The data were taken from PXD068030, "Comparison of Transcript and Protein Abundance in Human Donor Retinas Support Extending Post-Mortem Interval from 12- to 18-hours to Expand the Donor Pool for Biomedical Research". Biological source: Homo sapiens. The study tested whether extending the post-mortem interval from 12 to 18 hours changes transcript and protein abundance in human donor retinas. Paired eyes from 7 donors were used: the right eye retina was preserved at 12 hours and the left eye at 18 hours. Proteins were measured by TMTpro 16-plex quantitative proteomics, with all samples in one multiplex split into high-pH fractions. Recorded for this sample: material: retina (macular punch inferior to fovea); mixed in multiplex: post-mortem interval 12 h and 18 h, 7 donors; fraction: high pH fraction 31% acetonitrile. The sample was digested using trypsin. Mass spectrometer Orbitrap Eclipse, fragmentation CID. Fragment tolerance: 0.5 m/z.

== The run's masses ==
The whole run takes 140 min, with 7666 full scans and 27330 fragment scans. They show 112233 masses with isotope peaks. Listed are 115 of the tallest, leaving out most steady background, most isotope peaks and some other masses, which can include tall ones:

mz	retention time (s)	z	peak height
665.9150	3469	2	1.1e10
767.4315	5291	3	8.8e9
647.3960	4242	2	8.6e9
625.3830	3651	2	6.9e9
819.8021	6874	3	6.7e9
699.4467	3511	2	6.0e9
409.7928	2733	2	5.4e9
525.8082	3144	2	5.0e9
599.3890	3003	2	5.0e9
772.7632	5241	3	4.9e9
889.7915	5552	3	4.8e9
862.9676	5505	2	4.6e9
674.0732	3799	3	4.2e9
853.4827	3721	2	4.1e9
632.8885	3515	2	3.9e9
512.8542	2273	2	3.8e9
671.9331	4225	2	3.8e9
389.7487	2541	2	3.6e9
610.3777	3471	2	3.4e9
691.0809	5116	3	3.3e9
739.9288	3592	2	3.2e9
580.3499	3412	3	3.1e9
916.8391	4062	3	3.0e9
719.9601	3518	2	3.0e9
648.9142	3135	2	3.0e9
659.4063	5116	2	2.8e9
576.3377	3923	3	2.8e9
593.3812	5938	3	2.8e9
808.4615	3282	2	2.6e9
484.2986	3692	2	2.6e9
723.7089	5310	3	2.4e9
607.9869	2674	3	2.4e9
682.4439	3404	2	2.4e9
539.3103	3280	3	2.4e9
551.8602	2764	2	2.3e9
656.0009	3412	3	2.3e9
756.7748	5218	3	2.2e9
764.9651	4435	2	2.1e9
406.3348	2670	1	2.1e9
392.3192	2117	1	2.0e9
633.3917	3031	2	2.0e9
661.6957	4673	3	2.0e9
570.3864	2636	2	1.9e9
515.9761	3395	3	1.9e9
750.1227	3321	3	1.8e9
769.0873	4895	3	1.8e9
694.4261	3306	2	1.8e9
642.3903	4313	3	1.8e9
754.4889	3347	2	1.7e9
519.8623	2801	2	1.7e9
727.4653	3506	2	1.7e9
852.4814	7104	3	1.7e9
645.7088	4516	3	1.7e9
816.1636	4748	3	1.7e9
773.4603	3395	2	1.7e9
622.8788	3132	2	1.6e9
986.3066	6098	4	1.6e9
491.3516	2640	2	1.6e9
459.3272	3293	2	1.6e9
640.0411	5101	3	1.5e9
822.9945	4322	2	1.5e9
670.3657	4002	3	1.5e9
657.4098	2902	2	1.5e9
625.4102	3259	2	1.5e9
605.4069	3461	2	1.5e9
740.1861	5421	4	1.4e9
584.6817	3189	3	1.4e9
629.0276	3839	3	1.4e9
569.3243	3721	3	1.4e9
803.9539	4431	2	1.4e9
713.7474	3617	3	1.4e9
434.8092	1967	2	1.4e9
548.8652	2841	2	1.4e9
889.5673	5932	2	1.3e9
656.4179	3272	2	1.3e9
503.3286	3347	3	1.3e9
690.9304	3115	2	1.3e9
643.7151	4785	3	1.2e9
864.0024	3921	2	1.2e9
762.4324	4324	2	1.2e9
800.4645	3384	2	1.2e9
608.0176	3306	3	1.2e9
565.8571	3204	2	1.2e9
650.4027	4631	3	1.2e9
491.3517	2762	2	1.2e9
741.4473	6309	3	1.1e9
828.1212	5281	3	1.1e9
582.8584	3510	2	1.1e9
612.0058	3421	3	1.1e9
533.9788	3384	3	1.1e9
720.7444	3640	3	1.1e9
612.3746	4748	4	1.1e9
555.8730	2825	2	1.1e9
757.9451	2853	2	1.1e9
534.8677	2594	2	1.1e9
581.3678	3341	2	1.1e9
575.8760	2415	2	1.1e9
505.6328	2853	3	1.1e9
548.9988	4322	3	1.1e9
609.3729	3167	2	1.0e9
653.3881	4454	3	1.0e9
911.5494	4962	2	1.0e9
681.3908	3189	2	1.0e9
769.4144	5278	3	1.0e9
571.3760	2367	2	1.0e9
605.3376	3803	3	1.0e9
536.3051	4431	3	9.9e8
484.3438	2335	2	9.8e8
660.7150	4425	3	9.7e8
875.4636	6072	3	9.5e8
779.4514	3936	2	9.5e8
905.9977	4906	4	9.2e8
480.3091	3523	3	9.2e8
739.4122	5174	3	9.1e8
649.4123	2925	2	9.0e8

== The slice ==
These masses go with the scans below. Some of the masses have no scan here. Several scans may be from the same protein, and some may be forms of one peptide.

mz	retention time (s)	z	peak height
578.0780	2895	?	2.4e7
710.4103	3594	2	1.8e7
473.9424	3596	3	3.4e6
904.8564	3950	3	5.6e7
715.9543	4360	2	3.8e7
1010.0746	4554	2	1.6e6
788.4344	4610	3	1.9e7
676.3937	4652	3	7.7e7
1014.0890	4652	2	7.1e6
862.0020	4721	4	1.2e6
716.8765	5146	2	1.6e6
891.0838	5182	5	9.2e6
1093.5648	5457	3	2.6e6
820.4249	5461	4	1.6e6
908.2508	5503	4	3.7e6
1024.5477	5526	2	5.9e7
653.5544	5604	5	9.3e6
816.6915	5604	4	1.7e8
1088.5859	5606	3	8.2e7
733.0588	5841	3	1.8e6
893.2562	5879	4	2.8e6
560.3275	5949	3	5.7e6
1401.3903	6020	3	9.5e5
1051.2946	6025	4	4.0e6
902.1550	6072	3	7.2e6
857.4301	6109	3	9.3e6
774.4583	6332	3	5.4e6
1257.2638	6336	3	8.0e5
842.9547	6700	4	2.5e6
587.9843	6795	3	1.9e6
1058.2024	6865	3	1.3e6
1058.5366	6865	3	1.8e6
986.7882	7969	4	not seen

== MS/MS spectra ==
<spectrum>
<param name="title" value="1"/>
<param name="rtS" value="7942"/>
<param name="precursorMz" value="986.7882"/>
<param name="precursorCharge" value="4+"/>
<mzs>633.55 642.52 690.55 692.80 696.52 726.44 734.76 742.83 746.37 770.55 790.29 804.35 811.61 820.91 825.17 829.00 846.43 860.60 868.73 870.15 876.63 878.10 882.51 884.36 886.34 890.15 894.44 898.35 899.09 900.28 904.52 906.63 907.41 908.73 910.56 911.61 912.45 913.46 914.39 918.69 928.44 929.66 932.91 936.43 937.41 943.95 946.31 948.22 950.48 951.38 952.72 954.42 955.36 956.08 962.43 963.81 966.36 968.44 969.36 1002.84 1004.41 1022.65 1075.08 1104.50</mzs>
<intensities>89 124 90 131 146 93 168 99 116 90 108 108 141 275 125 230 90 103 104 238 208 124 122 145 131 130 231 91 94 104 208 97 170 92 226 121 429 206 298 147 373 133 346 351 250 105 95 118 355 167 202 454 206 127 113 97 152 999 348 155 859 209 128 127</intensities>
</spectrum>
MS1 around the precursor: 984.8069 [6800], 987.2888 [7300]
Sequence: not identified

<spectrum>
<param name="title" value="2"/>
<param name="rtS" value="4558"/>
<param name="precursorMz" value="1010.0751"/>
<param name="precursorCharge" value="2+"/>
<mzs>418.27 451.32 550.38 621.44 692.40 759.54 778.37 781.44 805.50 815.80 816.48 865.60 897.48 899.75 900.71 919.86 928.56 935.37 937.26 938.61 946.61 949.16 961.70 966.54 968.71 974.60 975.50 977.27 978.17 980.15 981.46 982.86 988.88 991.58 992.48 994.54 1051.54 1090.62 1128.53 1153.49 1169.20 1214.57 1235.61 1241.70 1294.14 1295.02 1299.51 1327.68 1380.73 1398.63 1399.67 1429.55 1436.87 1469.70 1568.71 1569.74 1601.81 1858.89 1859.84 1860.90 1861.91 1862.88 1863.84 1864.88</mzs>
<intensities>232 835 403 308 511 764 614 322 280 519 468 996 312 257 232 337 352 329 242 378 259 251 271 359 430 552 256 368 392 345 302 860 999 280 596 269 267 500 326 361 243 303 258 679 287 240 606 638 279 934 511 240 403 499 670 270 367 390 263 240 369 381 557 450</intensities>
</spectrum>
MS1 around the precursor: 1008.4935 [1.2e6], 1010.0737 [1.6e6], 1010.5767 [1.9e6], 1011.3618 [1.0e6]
Sequence: [TMTpro]-LGSTDLC[Carbamidomethyl]YIAAVK[TMTpro]
Estimated confidence: confident
Source protein: Endoplasmic reticulum transmembrane helix translocase (ATP13A1, Q9HD20)
Ion assignments: 451.32 (y1) | 550.38 (y2) | 692.40 (y4) | 805.50 (y5) | 968.71 (y6) | 1128.53 (y7) | 1241.70 (y8) | 1601.81 (y12) | 418.27 (b1) | 778.37 (b5) | 1051.54 (b7) | 1214.57 (b8) | 1327.68 (b9) | 1398.63 (b10) | 1469.70 (b11) | 1568.71 (b12) | 1380.73 (b10-H2O) | 621.44 (y3 or y8++) | 1399.67 (b10 M+1) | 1569.74 (b12 M+1)

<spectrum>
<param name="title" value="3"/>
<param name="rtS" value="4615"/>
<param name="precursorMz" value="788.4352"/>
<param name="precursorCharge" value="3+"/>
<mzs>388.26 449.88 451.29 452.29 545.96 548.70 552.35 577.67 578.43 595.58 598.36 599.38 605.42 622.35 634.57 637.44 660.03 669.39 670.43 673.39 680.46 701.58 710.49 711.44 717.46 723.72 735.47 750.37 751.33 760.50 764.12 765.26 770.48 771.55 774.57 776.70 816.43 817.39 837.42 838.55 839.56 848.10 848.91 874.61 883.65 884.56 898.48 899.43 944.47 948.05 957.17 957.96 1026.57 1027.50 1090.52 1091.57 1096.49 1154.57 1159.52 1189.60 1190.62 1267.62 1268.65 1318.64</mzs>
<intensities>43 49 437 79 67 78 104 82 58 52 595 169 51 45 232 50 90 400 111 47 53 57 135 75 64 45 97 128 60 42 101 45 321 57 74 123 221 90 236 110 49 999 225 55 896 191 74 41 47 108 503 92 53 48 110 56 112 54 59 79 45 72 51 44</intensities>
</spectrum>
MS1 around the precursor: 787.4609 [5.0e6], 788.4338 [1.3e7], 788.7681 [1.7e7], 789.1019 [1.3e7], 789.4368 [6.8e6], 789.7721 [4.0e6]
Sequence: [TMTpro]-ATC[Carbamidomethyl]ISPGVVETQFAFK[TMTpro]
Estimated confidence: confident
Source protein: Dehydrogenase/reductase SDR family member 11 (DHRS11, Q6UWP2)
Ion assignments: 451.29 (y1) | 598.36 (y2) | 669.39 (y3) | 816.43 (y4) | 764.12 (y11++) | 750.37 (b4) | 837.42 (b5) | 1090.52 (b8) | 545.96 (b8++) | 1189.60 (b9) | 1318.64 (b10) | 660.03 (b10++) | 710.49 (b11++) | 774.57 (b12++) | 848.10 (b13++) | 883.65 (b14++) | 957.17 (b15++) | 948.05 (b15-H2O++) | 452.29 (y1 M+1) | 599.38 (y2 M+1) | 670.43 (y3 M+1) | 751.33 (b4 M+1) | 817.39 (y4 M+1) | 838.55 (b5 M+1) | 1091.57 (b8 M+1) | 1190.62 (b9 M+1)

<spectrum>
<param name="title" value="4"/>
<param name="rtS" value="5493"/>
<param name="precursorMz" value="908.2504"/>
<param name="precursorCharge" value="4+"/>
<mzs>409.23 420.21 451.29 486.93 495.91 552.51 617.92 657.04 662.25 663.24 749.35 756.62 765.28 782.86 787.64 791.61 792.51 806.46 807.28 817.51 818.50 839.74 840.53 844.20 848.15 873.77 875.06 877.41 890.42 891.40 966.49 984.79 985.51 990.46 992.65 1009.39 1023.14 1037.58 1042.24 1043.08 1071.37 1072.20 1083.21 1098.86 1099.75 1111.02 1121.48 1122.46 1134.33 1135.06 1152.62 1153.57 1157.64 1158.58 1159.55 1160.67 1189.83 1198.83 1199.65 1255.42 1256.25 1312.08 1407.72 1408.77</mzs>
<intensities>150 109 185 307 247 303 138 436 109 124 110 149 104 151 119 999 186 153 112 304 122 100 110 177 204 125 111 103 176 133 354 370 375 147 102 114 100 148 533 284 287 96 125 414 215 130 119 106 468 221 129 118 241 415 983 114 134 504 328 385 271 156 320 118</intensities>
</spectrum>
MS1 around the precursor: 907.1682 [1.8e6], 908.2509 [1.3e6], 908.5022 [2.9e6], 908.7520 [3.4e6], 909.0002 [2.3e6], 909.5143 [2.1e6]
Sequence: [TMTpro]-DGNASGTTLLEALDC[Carbamidomethyl]ILPPTRPTDK[TMTpro]PLR
Estimated confidence: confident
Source protein: Elongation factor 1-alpha 1 (EEF1A1, P68104) (or a close relative)
Ion assignments: 817.51 (y4) | 791.61 (y11++) | 848.15 (y12++) | 984.79 (y14++) | 657.04 (y14+++) | 1042.24 (y15++) | 1098.86 (y16++) | 1134.33 (y17++) | 756.62 (y17+++) | 1198.83 (y18++) | 1255.42 (y19++) | 1312.08 (y20++) | 875.06 (y20+++) | 420.21 (b1) | 662.25 (b4) | 749.35 (b5) | 806.46 (b6) | 1121.48 (b9) | 890.42 (b7-NH3) | 990.46 (b8-H2O or y24+++) | 818.50 (y4 M+1) | 1122.46 (b9 M+1)

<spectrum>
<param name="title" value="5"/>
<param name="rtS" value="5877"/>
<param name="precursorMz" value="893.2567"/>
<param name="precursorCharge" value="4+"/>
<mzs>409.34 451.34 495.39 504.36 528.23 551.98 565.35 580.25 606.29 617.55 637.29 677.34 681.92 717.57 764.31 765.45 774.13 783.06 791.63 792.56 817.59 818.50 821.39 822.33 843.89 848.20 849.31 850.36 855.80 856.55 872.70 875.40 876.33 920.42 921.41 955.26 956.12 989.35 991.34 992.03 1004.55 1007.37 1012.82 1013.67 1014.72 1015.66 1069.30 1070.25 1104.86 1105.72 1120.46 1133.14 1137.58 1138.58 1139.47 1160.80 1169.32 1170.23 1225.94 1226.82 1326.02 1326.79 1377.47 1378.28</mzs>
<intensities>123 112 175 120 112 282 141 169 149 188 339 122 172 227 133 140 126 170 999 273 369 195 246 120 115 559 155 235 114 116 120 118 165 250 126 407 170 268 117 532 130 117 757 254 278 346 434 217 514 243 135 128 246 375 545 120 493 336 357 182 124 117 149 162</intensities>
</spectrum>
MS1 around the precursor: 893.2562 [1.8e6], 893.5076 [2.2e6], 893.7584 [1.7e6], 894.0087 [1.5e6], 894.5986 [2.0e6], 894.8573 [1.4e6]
Sequence: no peptide assigned

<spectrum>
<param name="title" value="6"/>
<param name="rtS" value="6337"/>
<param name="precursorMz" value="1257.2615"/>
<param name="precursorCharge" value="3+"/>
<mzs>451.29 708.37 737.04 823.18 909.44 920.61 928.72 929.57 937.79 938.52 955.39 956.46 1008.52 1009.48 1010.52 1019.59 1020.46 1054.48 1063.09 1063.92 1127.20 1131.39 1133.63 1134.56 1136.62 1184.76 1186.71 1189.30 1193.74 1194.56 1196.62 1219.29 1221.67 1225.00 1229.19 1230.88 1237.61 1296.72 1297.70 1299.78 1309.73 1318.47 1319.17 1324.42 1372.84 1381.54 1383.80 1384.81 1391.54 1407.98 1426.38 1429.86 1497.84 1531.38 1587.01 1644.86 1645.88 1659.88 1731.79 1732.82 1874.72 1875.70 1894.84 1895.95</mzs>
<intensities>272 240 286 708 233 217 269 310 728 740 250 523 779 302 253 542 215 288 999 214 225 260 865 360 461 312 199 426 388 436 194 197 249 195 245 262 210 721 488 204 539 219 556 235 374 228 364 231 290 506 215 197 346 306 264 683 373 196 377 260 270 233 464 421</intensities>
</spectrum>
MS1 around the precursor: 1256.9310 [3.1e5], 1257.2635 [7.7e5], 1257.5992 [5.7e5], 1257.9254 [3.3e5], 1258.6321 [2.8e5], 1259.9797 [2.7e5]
Sequence: [TMTpro]-LSWIDTLYSNFSYGTDEYDGEGNEEQK[TMTpro] picked at isotope +1
Estimated confidence: confident
Source protein: Active breakpoint cluster region-related protein (ABR, Q12979)
Ion assignments: 451.29 (y1) | 708.37 (y3) | 1008.52 (y6) | 1194.56 (y8) | 1309.73 (y9) | 737.04 (y10++) | 909.44 (y13++) | 1874.72 (y14) | 937.79 (y14++) | 1019.59 (y15++) | 1063.09 (y16++) | 1136.62 (y17++) | 1193.74 (y18++) | 1318.47 (y20++) | 1133.63 (b7) | 1296.72 (b8) | 1383.80 (b9) | 1497.84 (b10) | 1644.86 (b11) | 1731.79 (b12) | 1894.84 (b13) | 1230.88 (b18++) | 1381.54 (b21++) | 1531.38 (b24++) | 1659.88 (b26++) | 1221.67 (b18-H2O++) | 1009.48 (y6 M+1) | 1134.56 (b7 M+1) | 1297.70 (b8 M+1) | 1384.81 (b9 M+1) | 1645.88 (b11 M+1) | 1732.82 (b12 M+1) | 1875.70 (y14 M+1) | 1895.95 (b13 M+1)

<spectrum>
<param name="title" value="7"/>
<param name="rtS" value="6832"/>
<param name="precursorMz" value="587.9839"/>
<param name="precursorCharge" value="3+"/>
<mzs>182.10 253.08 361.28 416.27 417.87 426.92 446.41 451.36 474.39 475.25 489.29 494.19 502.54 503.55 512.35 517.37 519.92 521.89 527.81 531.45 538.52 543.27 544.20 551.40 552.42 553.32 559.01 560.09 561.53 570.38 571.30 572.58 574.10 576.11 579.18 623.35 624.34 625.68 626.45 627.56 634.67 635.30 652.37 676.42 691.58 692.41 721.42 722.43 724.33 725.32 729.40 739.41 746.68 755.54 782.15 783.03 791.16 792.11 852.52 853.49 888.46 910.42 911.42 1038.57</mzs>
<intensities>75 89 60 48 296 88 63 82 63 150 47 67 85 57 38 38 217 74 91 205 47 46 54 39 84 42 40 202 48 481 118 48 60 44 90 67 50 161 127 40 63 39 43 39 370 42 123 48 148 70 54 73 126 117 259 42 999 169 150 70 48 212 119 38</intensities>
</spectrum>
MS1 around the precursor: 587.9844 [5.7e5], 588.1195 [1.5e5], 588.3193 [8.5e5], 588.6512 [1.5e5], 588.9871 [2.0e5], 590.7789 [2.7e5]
Sequence: [TMTpro]-AYLSIWTELQAY
Estimated confidence: fairly confident
Source protein: Adenylyl cyclase-associated protein 1 (CAP1, Q01518)
Ion assignments: 182.10 (y1) | 253.08 (y2) | 494.19 (y4) | 623.35 (y5) | 724.33 (y6) | 910.42 (y7) | 652.37 (b3) | 739.41 (b4) | 852.52 (b5) | 426.92 (b5++) | 1038.57 (b6) | 519.92 (b6++) | 570.38 (b7++) | 691.58 (b9++) | 755.54 (b10++) | 791.16 (b11++) | 721.42 (b4-H2O) | 746.68 (b10-H2O++) | 782.15 (b11-H2O++) | 722.43 (b4-H2O M+1) | 725.32 (y6 M+1) | 853.49 (b5 M+1) | 911.42 (y7 M+1)

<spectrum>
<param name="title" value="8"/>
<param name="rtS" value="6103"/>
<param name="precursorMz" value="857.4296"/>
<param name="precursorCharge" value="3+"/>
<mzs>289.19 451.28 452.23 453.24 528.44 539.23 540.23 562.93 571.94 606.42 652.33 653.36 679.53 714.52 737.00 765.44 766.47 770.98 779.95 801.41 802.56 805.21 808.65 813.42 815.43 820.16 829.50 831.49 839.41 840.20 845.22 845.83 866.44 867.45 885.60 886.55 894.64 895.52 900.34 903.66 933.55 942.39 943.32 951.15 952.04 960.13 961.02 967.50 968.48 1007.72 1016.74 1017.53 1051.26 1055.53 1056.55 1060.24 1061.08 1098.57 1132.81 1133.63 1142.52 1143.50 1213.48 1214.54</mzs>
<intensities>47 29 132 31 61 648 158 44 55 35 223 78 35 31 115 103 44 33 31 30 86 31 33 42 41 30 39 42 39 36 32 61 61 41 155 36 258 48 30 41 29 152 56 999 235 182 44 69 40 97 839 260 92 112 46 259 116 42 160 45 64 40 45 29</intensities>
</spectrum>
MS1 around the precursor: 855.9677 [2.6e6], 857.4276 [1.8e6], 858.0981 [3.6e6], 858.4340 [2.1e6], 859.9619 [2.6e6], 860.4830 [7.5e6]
Sequence: [TMTpro]-VFDFELSSQDMTTLLSYNR
Estimated confidence: confident
Source protein: Aldo-keto reductase family 1 member B1 (AKR1B1, P15121)
Ion assignments: 289.19 (y2) | 452.23 (y3) | 539.23 (y4) | 652.33 (y5) | 765.44 (y6) | 866.44 (y7) | 967.50 (y8) | 1098.57 (y9) | 1213.48 (y10) | 813.42 (b4) | 942.39 (b5) | 1055.53 (b6) | 1142.52 (b7) | 737.00 (b10++) | 802.56 (b11++) | 960.13 (b14++) | 1016.74 (b15++) | 1060.24 (b16++) | 894.64 (b13-H2O++) | 951.15 (b14-H2O++) | 1007.72 (b15-H2O++) | 1051.26 (b16-H2O++) | 1132.81 (b17-H2O++) | 453.24 (y3 M+1) | 540.23 (y4 M+1) | 653.36 (y5 M+1) | 766.47 (y6 M+1) | 867.45 (y7 M+1) | 943.32 (b5 M+1) | 968.48 (y8 M+1) | 1056.55 (b6 M+1) | 1143.50 (b7 M+1) | 1214.54 (y10 M+1)

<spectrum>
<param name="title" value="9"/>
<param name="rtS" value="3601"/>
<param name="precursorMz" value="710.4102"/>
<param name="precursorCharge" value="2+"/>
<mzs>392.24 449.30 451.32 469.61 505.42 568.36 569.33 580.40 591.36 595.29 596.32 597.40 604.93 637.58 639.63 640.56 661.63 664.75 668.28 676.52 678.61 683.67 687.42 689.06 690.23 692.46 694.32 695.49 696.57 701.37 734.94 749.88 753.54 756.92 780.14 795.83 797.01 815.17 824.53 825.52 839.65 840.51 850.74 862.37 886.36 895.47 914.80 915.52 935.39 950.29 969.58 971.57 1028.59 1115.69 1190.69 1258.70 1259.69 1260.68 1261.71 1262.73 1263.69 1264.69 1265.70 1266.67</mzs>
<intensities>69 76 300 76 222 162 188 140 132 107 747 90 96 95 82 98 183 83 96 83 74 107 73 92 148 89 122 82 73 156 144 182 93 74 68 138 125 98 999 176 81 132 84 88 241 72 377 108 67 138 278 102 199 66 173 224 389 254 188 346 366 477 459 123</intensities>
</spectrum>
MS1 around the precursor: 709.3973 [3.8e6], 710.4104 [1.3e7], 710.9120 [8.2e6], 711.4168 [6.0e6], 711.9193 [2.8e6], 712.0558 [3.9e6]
Sequence: [TMTpro]-SGFPFEK[TMTpro]
Estimated confidence: fairly confident
Source protein: Protein DEK (DEK, P35659)
Ion assignments: 451.32 (y1) | 580.40 (y2) | 824.53 (y4) | 971.57 (y5) | 1028.59 (y6) | 392.24 (b1) | 449.30 (b2) | 596.32 (b3) | 840.51 (b5) | 969.58 (b6) | 568.36 (a3) | 701.37 (p-H2O++) | 597.40 (b3 M+1) | 825.52 (y4 M+1)

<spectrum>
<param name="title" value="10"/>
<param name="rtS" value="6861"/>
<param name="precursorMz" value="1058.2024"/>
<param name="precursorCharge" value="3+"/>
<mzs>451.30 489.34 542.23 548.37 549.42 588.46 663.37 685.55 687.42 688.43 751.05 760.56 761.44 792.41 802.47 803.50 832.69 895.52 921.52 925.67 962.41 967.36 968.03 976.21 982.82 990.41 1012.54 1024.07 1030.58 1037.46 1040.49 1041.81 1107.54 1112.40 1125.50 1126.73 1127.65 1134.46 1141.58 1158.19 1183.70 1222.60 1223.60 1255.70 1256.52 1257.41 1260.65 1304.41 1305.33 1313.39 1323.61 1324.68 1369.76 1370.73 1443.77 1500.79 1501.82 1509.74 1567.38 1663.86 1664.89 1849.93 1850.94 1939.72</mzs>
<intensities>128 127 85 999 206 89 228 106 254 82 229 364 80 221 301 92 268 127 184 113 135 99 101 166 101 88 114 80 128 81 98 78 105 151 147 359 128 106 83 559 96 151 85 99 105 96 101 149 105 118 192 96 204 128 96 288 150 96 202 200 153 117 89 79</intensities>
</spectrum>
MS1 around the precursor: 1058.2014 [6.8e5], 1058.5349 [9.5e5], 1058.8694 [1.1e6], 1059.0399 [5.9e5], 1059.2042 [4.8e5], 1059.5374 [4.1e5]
Sequence: [TMTpro]-AIVVDPLNGWMYWTDWEEDPK[TMTpro]
Estimated confidence: confident
Source protein: Prolow-density lipoprotein receptor-related protein 1 (LRP1, Q07954)
Ion assignments: 451.30 (y1) | 548.37 (y2) | 663.37 (y3) | 792.41 (y4) | 921.52 (y5) | 1107.54 (y6) | 1222.60 (y7) | 1323.61 (y8) | 1509.74 (y9) | 1024.07 (y13++) | 489.34 (b2) | 588.46 (b3) | 687.42 (b4) | 802.47 (b5) | 1012.54 (b7) | 1183.70 (b9) | 1369.76 (b10) | 685.55 (b10++) | 1500.79 (b11) | 751.05 (b11++) | 1663.86 (b12) | 832.69 (b12++) | 1849.93 (b13) | 925.67 (b13++) | 976.21 (b14++) | 1255.70 (b18++) | 1313.39 (b19++) | 1126.73 (b16++ or b8) | 549.42 (y2 M+1) | 688.43 (b4 M+1) | 803.50 (b5 M+1) | 1223.60 (y7 M+1) | 1324.68 (y8 M+1) | 1370.73 (b10 M+1) | 1501.82 (b11 M+1) | 1664.89 (b12 M+1) | 1850.94 (b13 M+1)

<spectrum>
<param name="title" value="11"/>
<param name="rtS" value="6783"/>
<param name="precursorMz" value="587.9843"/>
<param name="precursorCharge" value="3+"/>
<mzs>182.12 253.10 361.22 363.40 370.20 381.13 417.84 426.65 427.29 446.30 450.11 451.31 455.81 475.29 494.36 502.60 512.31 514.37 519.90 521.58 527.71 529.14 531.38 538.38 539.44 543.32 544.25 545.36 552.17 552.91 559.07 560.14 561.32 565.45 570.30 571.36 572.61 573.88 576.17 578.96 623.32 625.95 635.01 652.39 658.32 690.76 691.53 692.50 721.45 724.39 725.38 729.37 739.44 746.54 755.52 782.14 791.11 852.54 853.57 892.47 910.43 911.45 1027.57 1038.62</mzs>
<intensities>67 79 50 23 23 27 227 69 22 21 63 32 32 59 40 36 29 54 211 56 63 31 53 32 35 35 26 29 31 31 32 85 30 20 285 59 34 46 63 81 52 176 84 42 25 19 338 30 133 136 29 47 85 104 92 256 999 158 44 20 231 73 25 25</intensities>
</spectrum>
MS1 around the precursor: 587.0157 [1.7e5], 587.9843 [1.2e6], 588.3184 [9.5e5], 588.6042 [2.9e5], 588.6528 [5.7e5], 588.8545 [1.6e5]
Same precursor as scan 7. Shared peaks include that scan's b10++, b11++, y1, y2, y4, y5, y6 and y7.
Sequence: [TMTpro]-AYLSIWTELQAY
Estimated confidence: confident
Source protein: Adenylyl cyclase-associated protein 1 (CAP1, Q01518)
Ion assignments: 182.12 (y1) | 253.10 (y2) | 381.13 (y3) | 494.36 (y4) | 623.32 (y5) | 724.39 (y6) | 910.43 (y7) | 539.44 (b2) | 652.39 (b3) | 739.44 (b4) | 852.54 (b5) | 1038.62 (b6) | 519.90 (b6++) | 570.30 (b7++) | 635.01 (b8++) | 691.53 (b9++) | 755.52 (b10++) | 791.11 (b11++) | 892.47 (y7-H2O) | 721.45 (b4-H2O) | 625.95 (b8-H2O++) | 746.54 (b10-H2O++) | 782.14 (b11-H2O++) | 725.38 (y6 M+1) | 853.57 (b5 M+1) | 911.45 (y7 M+1)

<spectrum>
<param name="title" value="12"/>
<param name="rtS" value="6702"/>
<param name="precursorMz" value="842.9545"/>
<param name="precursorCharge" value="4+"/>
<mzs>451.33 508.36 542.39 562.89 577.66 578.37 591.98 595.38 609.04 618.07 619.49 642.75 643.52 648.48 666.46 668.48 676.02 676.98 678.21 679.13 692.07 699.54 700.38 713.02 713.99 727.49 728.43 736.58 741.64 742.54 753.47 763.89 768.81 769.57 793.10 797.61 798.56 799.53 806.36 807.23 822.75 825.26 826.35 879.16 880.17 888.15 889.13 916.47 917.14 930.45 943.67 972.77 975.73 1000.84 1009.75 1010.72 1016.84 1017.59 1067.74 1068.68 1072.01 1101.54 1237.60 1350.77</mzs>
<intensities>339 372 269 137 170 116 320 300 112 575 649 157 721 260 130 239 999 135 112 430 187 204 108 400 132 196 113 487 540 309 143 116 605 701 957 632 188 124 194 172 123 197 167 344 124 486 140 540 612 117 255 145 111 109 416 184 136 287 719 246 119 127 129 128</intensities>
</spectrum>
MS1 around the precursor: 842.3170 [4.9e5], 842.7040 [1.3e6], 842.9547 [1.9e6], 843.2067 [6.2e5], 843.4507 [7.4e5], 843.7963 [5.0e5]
Sequence: [TMTpro]-TSYLPEEILWGYEFTPAISLSASGK[TMTpro] picked at isotope +1
Estimated confidence: confident
Source protein: ATP-sensitive inward rectifier potassium channel 10 (KCNJ10, P78508)
Ion assignments: 451.33 (y1) | 508.36 (y2) | 595.38 (y3) | 666.46 (y4) | 753.47 (y5) | 618.07 (y10++) | 668.48 (y11++) | 806.36 (y13++) | 888.15 (y14++) | 916.47 (y15++) | 1009.75 (y16++) | 769.57 (b4) | 1237.60 (b8) | 1350.77 (b9) | 879.16 (b12++) | 943.67 (b13++) | 1067.74 (b15++) | 578.37 (y3-NH3) | 648.48 (y4-H2O)

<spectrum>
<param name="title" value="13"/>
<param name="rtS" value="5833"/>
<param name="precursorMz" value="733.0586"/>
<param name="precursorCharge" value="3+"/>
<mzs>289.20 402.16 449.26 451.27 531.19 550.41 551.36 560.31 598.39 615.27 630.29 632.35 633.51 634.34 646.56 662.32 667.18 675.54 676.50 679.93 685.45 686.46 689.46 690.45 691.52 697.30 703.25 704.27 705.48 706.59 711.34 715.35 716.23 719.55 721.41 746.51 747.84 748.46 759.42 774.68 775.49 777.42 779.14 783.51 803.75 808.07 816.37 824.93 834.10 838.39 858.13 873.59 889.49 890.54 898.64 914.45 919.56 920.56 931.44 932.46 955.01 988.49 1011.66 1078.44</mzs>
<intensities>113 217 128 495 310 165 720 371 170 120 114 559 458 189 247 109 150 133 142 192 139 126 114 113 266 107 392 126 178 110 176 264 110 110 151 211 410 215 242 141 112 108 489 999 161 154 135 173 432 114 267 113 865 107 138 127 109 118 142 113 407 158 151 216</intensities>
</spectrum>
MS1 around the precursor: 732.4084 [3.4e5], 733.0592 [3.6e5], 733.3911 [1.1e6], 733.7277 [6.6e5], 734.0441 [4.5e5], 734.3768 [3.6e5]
Sequence: [TMTpro]-NVQIC[Carbamidomethyl]SIFDIATELNR
Estimated confidence: confident
Source protein: Lipoamide acyltransferase component of branched-chain alpha-keto acid dehydrogenase complex, mitochondrial (DBT, P11182)
Ion assignments: 289.20 (y2) | 402.16 (y3) | 531.19 (y4) | 632.35 (y5) | 703.25 (y6) | 816.37 (y7) | 931.44 (y8) | 1078.44 (y9) | 759.42 (b4) | 691.52 (b9++) | 747.84 (b10++) | 783.51 (b11++) | 834.10 (b12++) | 898.64 (b13++) | 955.01 (b14++) | 615.27 (y5-NH3) | 988.49 (b6-H2O) | 889.49 (b13-H2O++) | 704.27 (y6 M+1)

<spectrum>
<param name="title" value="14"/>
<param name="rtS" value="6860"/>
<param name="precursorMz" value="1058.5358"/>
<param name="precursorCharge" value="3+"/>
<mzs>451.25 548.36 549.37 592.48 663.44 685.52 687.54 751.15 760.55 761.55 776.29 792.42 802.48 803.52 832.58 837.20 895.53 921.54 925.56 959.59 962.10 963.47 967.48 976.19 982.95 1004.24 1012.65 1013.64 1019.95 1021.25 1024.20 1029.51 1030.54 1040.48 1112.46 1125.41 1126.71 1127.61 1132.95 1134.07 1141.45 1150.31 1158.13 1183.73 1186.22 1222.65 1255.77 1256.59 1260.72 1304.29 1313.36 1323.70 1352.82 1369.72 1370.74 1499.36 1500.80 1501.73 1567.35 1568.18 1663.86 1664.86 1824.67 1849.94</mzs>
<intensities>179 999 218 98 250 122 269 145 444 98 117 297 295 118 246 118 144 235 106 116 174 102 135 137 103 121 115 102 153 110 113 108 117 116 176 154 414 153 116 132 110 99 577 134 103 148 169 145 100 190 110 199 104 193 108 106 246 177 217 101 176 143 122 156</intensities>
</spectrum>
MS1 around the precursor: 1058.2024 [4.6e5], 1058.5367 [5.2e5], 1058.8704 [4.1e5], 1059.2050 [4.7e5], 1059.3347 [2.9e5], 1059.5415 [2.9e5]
Sequence: [TMTpro]-AIVVDPLNGWMYWTDWEEDPK[TMTpro] picked at isotope +1
Estimated confidence: confident
Source protein: Prolow-density lipoprotein receptor-related protein 1 (LRP1, Q07954)
Ion assignments: 451.25 (y1) | 548.36 (y2) | 663.44 (y3) | 792.42 (y4) | 921.54 (y5) | 1222.65 (y7) | 1323.70 (y8) | 837.20 (y10++) | 1024.20 (y13++) | 1186.22 (y16++) | 687.54 (b4) | 802.48 (b5) | 1012.65 (b7) | 1183.73 (b9) | 1369.72 (b10) | 685.52 (b10++) | 1500.80 (b11) | 751.15 (b11++) | 1663.86 (b12) | 832.58 (b12++) | 1849.94 (b13) | 925.56 (b13++) | 976.19 (b14++) | 1255.77 (b18++) | 1313.36 (b19++) | 1304.29 (b19-H2O++) | 1126.71 (b8 or b16++) | 549.37 (y2 M+1) | 803.52 (b5 M+1) | 1370.74 (b10 M+1) | 1501.73 (b11 M+1) | 1664.86 (b12 M+1)

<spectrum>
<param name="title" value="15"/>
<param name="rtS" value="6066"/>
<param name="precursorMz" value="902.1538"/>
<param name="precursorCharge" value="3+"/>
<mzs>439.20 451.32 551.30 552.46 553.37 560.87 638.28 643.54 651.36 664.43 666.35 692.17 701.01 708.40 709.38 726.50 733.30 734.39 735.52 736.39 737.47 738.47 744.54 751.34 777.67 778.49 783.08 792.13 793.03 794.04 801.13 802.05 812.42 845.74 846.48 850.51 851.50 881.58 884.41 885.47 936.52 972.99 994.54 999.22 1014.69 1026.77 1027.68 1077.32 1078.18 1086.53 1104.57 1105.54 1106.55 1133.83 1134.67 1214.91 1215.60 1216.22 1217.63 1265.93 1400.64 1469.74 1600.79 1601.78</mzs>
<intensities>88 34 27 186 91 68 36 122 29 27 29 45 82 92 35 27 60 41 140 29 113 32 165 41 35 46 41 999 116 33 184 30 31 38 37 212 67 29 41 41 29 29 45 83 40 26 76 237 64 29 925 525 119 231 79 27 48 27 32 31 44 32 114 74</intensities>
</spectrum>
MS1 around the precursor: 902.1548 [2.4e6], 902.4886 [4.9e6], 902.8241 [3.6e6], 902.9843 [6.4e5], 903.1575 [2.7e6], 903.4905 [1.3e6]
Sequence: [TMTpro]-GVYIIGSSGFDSIPADLGVIYTR
Estimated confidence: confident
Source protein: Saccharopine dehydrogenase-like oxidoreductase (SCCPDH, Q8NBX0)
Ion assignments: 439.20 (y3) | 651.36 (y5) | 708.40 (y6) | 936.52 (y8) | 1104.57 (y10) | 1217.63 (y11) | 812.42 (y15++) | 737.47 (b4) | 850.51 (b5) | 994.54 (b7) | 643.54 (b10++) | 1400.64 (b11) | 701.01 (b11++) | 744.54 (b12++) | 1600.79 (b13) | 801.13 (b13++) | 999.22 (b17++) | 1027.68 (b18++) | 1077.32 (b19++) | 1133.83 (b20++) | 1086.53 (y10-H2O) | 1469.74 (b12-H2O) | 735.52 (b12-H2O++) | 792.13 (b13-H2O++) | 709.38 (y6 M+1) | 738.47 (b4 M+1) | 851.50 (b5 M+1) | 1105.54 (y10 M+1) | 1601.78 (b13 M+1)

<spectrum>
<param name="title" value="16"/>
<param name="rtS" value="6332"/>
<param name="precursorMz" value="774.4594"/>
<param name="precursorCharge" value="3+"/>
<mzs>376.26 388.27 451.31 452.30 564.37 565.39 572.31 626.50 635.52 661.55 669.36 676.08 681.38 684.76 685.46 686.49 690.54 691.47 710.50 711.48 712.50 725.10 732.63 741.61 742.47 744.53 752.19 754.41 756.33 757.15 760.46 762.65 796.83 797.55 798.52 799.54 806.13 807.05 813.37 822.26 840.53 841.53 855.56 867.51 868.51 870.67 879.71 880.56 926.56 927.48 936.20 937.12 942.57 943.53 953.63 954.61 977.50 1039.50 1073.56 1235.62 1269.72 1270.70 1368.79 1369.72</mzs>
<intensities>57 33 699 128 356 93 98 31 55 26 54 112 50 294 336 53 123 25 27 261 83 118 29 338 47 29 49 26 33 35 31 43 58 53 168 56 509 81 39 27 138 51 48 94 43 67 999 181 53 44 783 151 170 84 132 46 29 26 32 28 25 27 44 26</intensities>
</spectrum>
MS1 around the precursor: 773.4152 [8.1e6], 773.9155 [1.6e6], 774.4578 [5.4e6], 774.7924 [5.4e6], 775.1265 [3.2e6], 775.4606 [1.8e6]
Sequence: [TMTpro]-APVILGSPDDVLEFLK[TMTpro]
Estimated confidence: confident
Source protein: Fructose-1,6-bisphosphatase 1 (FBP1, P09467)
Ion assignments: 451.31 (y1) | 564.37 (y2) | 711.48 (y3) | 840.53 (y4) | 953.63 (y5) | 690.54 (y9++) | 762.65 (y11++) | 376.26 (b1) | 572.31 (b3) | 685.46 (b4) | 798.52 (b5) | 855.56 (b6) | 942.57 (b7) | 1039.50 (b8) | 1269.72 (b10) | 635.52 (b10++) | 1368.79 (b11) | 684.76 (b11++) | 741.61 (b12++) | 806.13 (b13++) | 879.71 (b14++) | 936.20 (b15++) | 681.38 (y9-H2O++) | 725.10 (y10-H2O++) | 676.08 (b11-H2O++) | 452.30 (y1 M+1) | 565.39 (y2 M+1) | 686.49 (b4 M+1) | 712.50 (y3 M+1) | 799.54 (b5 M+1) | 841.53 (y4 M+1) | 943.53 (b7 M+1) | 954.61 (y5 M+1) | 1369.72 (b11 M+1)

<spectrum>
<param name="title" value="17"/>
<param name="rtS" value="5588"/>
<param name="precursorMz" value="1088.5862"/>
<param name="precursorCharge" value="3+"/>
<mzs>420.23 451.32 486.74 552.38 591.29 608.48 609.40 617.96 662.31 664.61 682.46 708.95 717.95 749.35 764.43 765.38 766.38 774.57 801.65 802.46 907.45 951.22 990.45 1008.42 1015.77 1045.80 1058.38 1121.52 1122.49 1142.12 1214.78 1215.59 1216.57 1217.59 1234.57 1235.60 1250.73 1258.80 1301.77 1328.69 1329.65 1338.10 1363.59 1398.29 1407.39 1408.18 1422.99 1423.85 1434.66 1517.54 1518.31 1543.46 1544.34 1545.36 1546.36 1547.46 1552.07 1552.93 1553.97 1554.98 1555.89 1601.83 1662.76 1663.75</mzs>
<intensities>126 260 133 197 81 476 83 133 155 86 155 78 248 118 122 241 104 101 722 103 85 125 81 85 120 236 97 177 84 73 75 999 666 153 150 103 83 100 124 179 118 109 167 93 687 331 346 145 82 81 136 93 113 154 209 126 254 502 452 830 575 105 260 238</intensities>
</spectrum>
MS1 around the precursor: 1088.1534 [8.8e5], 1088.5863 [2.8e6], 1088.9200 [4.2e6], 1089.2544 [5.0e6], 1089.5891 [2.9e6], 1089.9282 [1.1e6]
Against scan 4, this peptide measures about 366.24 Da lighter. Recurring here: scan 4's b1, b4, b5 and b9. Moved by the same mass, divided by the ion's charge: scan 4's y4 to 451.32 (y1 here), y11++ to 608.48 (y8++ here), y14++ to 801.65 (y11++ here), y17++ to 951.22 (y14++ here), y18++ to 1015.77 (y15++ here).
Sequence: [TMTpro]-DGNASGTTLLEALDC[Carbamidomethyl]ILPPTRPTDK[TMTpro]
Estimated confidence: confident
Source protein: Elongation factor 1-alpha 1 (EEF1A1, P68104) (or a close relative)
Ion assignments: 451.32 (y1) | 764.43 (y4) | 1215.59 (y8) | 608.48 (y8++) | 1328.69 (y9) | 1601.83 (y11) | 801.65 (y11++) | 951.22 (y14++) | 1015.77 (y15++) | 1301.77 (y21++) | 1422.99 (y24++) | 420.23 (b1) | 591.29 (b3) | 662.31 (b4) | 749.35 (b5) | 907.45 (b7) | 1008.42 (b8) | 1121.52 (b9) | 1234.57 (b10) | 1363.59 (b11) | 682.46 (b11++) | 1434.66 (b12) | 717.95 (b12++) | 774.57 (b13++) | 1662.76 (b14) | 1250.73 (b21++) | 1407.39 (b24++) | 990.45 (b8-H2O) | 765.38 (b13-H2O++) | 1398.29 (b24-H2O++) | 1122.49 (b9 M+1) | 1216.57 (y8 M+1) | 1235.60 (b10 M+1) | 1329.65 (y9 M+1) | 1663.75 (b14 M+1)

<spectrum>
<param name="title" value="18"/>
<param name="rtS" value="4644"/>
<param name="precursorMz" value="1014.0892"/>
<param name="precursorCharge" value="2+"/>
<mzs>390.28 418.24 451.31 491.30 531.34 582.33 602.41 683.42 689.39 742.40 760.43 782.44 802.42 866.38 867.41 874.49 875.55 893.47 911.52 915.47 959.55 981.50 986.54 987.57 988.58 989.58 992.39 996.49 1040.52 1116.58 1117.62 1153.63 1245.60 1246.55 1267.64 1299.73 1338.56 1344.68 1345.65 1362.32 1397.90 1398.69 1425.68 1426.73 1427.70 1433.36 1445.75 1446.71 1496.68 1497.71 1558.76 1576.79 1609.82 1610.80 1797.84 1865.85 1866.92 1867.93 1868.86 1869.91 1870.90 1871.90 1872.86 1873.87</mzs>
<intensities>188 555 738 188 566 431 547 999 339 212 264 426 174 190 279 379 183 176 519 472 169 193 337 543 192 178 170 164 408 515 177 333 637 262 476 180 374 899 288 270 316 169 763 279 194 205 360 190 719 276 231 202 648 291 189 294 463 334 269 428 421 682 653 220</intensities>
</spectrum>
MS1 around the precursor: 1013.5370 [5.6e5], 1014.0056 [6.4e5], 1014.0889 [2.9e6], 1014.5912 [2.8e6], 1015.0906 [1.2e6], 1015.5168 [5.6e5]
Sequence: [TMTpro]-LLASANLEEVTMK[TMTpro]
Estimated confidence: confident
Source protein: Protein DEK (DEK, P35659)
Ion assignments: 451.31 (y1) | 582.33 (y2) | 683.42 (y3) | 782.44 (y4) | 911.52 (y5) | 1040.52 (y6) | 1153.63 (y7) | 1267.64 (y8) | 1338.56 (y9) | 1425.68 (y10) | 1496.68 (y11) | 1609.82 (y12) | 418.24 (b1) | 531.34 (b2) | 602.41 (b3) | 689.39 (b4) | 760.43 (b5) | 874.49 (b6) | 987.57 (b7) | 1116.58 (b8) | 1245.60 (b9) | 1344.68 (b10) | 1445.75 (b11) | 1576.79 (b12) | 893.47 (y5-H2O) | 742.40 (b5-H2O) | 1558.76 (b12-H2O) | 390.28 (a1) | 959.55 (a7) | 875.55 (b6 M+1) | 988.58 (b7 M+1) | 1117.62 (b8 M+1) | 1246.55 (b9 M+1) | 1345.65 (b10 M+1) | 1426.73 (y10 M+1) | 1446.71 (b11 M+1) | 1497.71 (y11 M+1) | 1610.80 (y12 M+1)

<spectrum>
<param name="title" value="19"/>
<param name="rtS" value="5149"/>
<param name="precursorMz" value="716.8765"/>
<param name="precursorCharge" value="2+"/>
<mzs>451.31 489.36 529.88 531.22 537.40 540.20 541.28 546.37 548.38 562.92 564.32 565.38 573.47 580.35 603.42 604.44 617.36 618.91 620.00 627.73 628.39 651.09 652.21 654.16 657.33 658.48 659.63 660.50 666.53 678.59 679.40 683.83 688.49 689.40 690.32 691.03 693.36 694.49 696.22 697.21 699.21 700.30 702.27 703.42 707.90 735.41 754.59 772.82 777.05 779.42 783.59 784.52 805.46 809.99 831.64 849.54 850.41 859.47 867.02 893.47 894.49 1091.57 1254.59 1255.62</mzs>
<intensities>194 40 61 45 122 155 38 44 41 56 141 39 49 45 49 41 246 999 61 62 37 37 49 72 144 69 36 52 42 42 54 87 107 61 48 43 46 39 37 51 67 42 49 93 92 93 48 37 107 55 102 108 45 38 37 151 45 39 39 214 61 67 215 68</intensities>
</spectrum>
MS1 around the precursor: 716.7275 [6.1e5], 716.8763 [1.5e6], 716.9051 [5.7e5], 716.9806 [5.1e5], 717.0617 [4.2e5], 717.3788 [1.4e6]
Sequence: [TMTpro]-LLTFNPTYC[Carbamidomethyl]
Estimated confidence: confident
Source protein: Ubiquitin conjugation factor E4 A (UBE4A, Q14139)
Ion assignments: 540.20 (y4) | 654.16 (y5) | 531.22 (b2) | 779.42 (b4) | 893.47 (b5) | 1091.57 (b7) | 1254.59 (b8) | 707.90 (p-H2O++) | 541.28 (y4 M+1) | 894.49 (b5 M+1) | 1255.62 (b8 M+1)

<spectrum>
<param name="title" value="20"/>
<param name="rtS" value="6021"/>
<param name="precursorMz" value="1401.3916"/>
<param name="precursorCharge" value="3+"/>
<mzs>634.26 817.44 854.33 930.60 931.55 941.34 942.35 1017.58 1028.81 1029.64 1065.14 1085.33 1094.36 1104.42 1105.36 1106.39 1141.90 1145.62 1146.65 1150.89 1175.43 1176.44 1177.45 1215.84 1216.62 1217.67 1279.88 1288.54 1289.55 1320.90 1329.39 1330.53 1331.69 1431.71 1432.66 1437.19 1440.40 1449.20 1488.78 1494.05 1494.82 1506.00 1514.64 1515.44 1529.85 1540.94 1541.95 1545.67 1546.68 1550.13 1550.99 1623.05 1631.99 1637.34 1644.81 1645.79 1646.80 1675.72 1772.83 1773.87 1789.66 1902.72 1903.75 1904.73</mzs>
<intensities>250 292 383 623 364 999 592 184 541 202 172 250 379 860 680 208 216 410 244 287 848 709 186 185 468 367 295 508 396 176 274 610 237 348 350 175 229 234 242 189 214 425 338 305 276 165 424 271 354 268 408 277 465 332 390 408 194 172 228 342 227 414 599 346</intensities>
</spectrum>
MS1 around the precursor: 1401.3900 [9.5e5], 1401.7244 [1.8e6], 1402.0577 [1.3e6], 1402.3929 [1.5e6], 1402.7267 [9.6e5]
Sequence: [TMTpro]-ALTQVLSQANTGGVQSTLLLNNEGSLLAYSGYGDTDAR
Estimated confidence: confident
Source protein: Ragulator complex protein LAMTOR2 (LAMTOR2, Q9Y2Q5)
Ion assignments: 634.26 (y6) | 854.33 (y8) | 941.34 (y9) | 1104.42 (y10) | 1175.43 (y11) | 1288.54 (y12) | 1545.67 (y15) | 1902.72 (y18) | 1065.14 (y20++) | 1215.84 (y23++) | 1279.88 (y24++) | 1437.19 (y28++) | 1494.05 (y29++) | 817.44 (b5) | 930.60 (b6) | 1017.58 (b7) | 1145.62 (b8) | 1216.62 (b9) | 1431.71 (b11) | 1488.78 (b12) | 1644.81 (b14) | 1772.83 (b15) | 1094.36 (b19++) | 1150.89 (b20++) | 1514.64 (b27++) | 1550.13 (b28++) | 1085.33 (b19-H2O++) | 1540.94 (b28-H2O++) | 1329.39 (b23++ or y25++) | 1449.20 (b26-H2O++ or b26-NH3++) | 931.55 (b6 M+1) | 942.35 (y9 M+1) | 1105.36 (y10 M+1) | 1146.65 (b8 M+1) | 1176.44 (y11 M+1) | 1217.67 (b9 M+1) | 1289.55 (y12 M+1) | 1432.66 (b11 M+1) | 1645.79 (b14 M+1) | 1903.75 (y18 M+1)

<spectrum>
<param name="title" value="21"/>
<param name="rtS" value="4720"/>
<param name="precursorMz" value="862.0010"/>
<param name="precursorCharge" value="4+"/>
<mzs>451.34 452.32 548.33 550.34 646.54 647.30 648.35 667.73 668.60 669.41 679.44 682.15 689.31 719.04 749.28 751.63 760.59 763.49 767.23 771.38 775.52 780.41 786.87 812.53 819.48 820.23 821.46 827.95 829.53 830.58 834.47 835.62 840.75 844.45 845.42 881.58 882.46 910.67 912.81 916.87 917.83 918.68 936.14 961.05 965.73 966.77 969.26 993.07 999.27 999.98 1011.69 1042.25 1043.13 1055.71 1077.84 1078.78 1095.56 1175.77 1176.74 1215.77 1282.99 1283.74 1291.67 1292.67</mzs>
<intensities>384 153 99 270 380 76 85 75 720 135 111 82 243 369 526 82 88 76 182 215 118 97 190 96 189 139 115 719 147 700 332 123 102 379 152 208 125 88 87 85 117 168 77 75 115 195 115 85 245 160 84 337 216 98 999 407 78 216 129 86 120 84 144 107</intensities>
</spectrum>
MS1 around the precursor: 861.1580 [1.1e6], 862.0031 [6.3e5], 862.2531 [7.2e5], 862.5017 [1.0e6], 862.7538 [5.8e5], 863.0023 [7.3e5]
Sequence: [TMTpro]-VETGVLK[TMTpro]PGM[Oxidation]VVTFAPVN[Deamidated]VTTEVK[TMTpro]
Estimated confidence: leaning
Alternative assignments: [TMTpro]-VETGVLK[TMTpro]P[Oxidation]GMVVTFAPVN[Deamidated]VTTEVK[TMTpro], doubtful
The peaks do not settle the modification site.
Source protein: Elongation factor 1-alpha 1 (EEF1A1, P68104) (or a close relative)
Ion assignments (first sequence): 451.34 (y1) | 550.34 (y2) | 679.44 (y3) | 780.41 (y4) | 881.58 (y5) | 1095.56 (y7) | 548.33 (y7++) | 1291.67 (y9) | 646.54 (y9++) | 682.15 (y10++) | 1055.71 (y17++) | 668.60 (b7++) | 1042.25 (b14++) | 1077.84 (b15++) | 1175.77 (b17++) | 1282.99 (b19++) | 763.49 (y4-NH3) | 452.32 (y1 M+1) | 882.46 (y5 M+1) | 1292.67 (y9 M+1)

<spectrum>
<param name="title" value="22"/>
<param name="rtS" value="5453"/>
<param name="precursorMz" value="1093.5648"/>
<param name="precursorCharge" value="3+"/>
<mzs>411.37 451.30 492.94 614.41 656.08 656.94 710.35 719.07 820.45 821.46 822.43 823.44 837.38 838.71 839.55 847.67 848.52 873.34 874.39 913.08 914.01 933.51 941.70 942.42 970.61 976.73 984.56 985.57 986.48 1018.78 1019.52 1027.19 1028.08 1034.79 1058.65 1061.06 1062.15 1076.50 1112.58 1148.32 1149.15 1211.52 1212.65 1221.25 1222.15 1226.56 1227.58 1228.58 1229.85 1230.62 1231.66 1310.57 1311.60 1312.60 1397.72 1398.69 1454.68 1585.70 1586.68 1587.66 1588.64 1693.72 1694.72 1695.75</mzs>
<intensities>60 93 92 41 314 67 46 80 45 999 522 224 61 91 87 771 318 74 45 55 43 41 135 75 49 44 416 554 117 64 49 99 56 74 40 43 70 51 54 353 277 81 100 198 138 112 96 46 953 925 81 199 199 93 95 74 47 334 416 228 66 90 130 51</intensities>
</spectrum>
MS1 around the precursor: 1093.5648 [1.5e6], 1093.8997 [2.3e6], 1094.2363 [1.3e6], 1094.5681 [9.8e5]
Sequence: [TMTpro]-FQEQFLNVSGMPQELNQYPC[Carbamidomethyl]LK[TMTpro]
Estimated confidence: confident
Source protein: Ral GTPase-activating protein subunit beta (RALGAPB, Q86X10)
Ion assignments: 451.30 (y1) | 821.46 (y4) | 411.37 (y4++) | 984.56 (y5) | 1112.58 (y6) | 1226.56 (y7) | 1693.72 (y11) | 847.67 (y11++) | 913.08 (y12++) | 941.70 (y13++) | 1034.79 (y15++) | 837.38 (b4) | 1211.52 (b7) | 1310.57 (b8) | 656.08 (b8++) | 1397.72 (b9) | 1454.68 (b10) | 1585.70 (b11) | 970.61 (b14++) | 1027.19 (b15++) | 1229.85 (b18++) | 1212.65 (y18-H2O++) | 820.45 (b4-NH3) | 492.94 (y5++ or b5++) | 838.71 (y11-H2O++ or y11-NH3++) | 1148.32 (y17++ or b17++) | 822.43 (y4 M+1) | 1227.58 (y7 M+1) | 1311.60 (b8 M+1) | 1398.69 (b9 M+1)

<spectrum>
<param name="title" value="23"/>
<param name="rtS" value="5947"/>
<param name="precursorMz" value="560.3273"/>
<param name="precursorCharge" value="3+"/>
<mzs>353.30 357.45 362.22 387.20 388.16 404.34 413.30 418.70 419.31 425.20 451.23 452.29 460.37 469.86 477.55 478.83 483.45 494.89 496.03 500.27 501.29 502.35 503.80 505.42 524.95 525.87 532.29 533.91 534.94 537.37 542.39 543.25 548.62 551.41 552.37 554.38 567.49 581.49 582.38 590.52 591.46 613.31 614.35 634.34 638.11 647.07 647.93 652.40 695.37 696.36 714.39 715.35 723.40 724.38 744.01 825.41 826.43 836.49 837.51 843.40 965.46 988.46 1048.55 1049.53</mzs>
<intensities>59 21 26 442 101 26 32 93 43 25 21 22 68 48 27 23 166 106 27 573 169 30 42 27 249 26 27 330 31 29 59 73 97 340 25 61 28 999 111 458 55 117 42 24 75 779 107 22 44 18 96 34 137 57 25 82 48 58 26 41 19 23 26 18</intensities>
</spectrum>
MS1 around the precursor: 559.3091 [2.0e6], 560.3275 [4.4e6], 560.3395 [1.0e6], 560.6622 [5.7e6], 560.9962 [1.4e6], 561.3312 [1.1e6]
Sequence: [TMTpro]-FISALETILPDR
Estimated confidence: confident
Source protein: Ral GTPase-activating protein subunit beta (RALGAPB, Q86X10)
Ion assignments: 387.20 (y3) | 500.27 (y4) | 613.31 (y5) | 714.39 (y6) | 843.40 (y7) | 478.83 (y8++) | 452.29 (b1) | 652.40 (b3) | 723.40 (b4) | 836.49 (b5) | 418.70 (b5++) | 965.46 (b6) | 483.45 (b6++) | 533.91 (b7++) | 590.52 (b8++) | 647.07 (b9++) | 825.41 (y7-H2O) | 634.34 (b3-H2O) | 1048.55 (b7-H2O) | 524.95 (b7-H2O++) | 581.49 (b8-H2O++) | 537.37 (a2) | 388.16 (y3 M+1) | 501.29 (y4 M+1) | 715.35 (y6 M+1) | 724.38 (b4 M+1) | 837.51 (b5 M+1) | 1049.53 (b7-H2O M+1)

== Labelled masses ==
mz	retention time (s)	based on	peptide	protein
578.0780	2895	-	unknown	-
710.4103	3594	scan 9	[TMTpro]-SGFPFEK[TMTpro]	DEK
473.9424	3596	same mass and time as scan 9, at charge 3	[TMTpro]-SGFPFEK[TMTpro]	DEK
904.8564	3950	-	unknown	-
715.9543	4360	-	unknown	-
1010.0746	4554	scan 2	[TMTpro]-LGSTDLC[Carbamidomethyl]YIAAVK[TMTpro]	ATP13A1
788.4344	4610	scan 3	[TMTpro]-ATC[Carbamidomethyl]ISPGVVETQFAFK[TMTpro]	DHRS11
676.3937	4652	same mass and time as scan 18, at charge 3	[TMTpro]-LLASANLEEVTMK[TMTpro]	DEK
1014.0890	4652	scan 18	[TMTpro]-LLASANLEEVTMK[TMTpro]	DEK
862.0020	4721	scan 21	[TMTpro]-VETGVLK[TMTpro]PGM[Oxidation]VVTFAPVN[Deamidated]VTTEVK[TMTpro] (site uncertain)	EEF1A1 (or a close relative)
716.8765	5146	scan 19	[TMTpro]-LLTFNPTYC[Carbamidomethyl]	UBE4A
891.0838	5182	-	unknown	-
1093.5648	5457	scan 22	[TMTpro]-FQEQFLNVSGMPQELNQYPC[Carbamidomethyl]LK[TMTpro]	RALGAPB
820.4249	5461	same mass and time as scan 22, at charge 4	[TMTpro]-FQEQFLNVSGMPQELNQYPC[Carbamidomethyl]LK[TMTpro]	RALGAPB
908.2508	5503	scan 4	[TMTpro]-DGNASGTTLLEALDC[Carbamidomethyl]ILPPTRPTDK[TMTpro]PLR	EEF1A1 (or a close relative)
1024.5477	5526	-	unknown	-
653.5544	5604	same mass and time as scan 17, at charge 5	[TMTpro]-DGNASGTTLLEALDC[Carbamidomethyl]ILPPTRPTDK[TMTpro]	EEF1A1 (or a close relative)
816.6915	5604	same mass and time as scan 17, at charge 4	[TMTpro]-DGNASGTTLLEALDC[Carbamidomethyl]ILPPTRPTDK[TMTpro]	EEF1A1 (or a close relative)
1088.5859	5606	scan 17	[TMTpro]-DGNASGTTLLEALDC[Carbamidomethyl]ILPPTRPTDK[TMTpro]	EEF1A1 (or a close relative)
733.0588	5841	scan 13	[TMTpro]-NVQIC[Carbamidomethyl]SIFDIATELNR	DBT
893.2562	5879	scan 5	unknown	-
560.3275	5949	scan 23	[TMTpro]-FISALETILPDR	RALGAPB
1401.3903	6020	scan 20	[TMTpro]-ALTQVLSQANTGGVQSTLLLNNEGSLLAYSGYGDTDAR	LAMTOR2
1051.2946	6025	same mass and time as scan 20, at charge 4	[TMTpro]-ALTQVLSQANTGGVQSTLLLNNEGSLLAYSGYGDTDAR	LAMTOR2
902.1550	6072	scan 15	[TMTpro]-GVYIIGSSGFDSIPADLGVIYTR	SCCPDH
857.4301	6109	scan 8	[TMTpro]-VFDFELSSQDMTTLLSYNR	AKR1B1
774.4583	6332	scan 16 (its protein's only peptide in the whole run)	[TMTpro]-APVILGSPDDVLEFLK[TMTpro]	FBP1 (rests on one peptide)
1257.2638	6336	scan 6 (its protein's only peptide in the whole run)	[TMTpro]-LSWIDTLYSNFSYGTDEYDGEGNEEQK[TMTpro] picked at isotope +1	ABR (rests on one peptide)
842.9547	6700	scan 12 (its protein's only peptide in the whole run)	[TMTpro]-TSYLPEEILWGYEFTPAISLSASGK[TMTpro] picked at isotope +1	KCNJ10 (rests on one peptide)
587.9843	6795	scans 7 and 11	[TMTpro]-AYLSIWTELQAY	CAP1
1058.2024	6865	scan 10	[TMTpro]-AIVVDPLNGWMYWTDWEEDPK[TMTpro]	LRP1
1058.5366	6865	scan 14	[TMTpro]-AIVVDPLNGWMYWTDWEEDPK[TMTpro] picked at isotope +1	LRP1
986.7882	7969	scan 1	unknown	-

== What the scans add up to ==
- Scans 4, 17 and 21: 3 peptides of Elongation factor 1-alpha 1 (EEF1A1, P68104). These scans cover residues 220-247 and 267-290 of its 462 residues. Each could also come from a close relative.
- Scans 9 and 18: 2 peptides of Protein DEK (DEK, P35659). These scans cover residues 131-137 and 332-344 of its 375 residues.
- Scans 22 and 23: 2 peptides of Ral GTPase-activating protein subunit beta (RALGAPB, Q86X10). These scans cover residues 308-329 and 585-596 of its 1494 residues.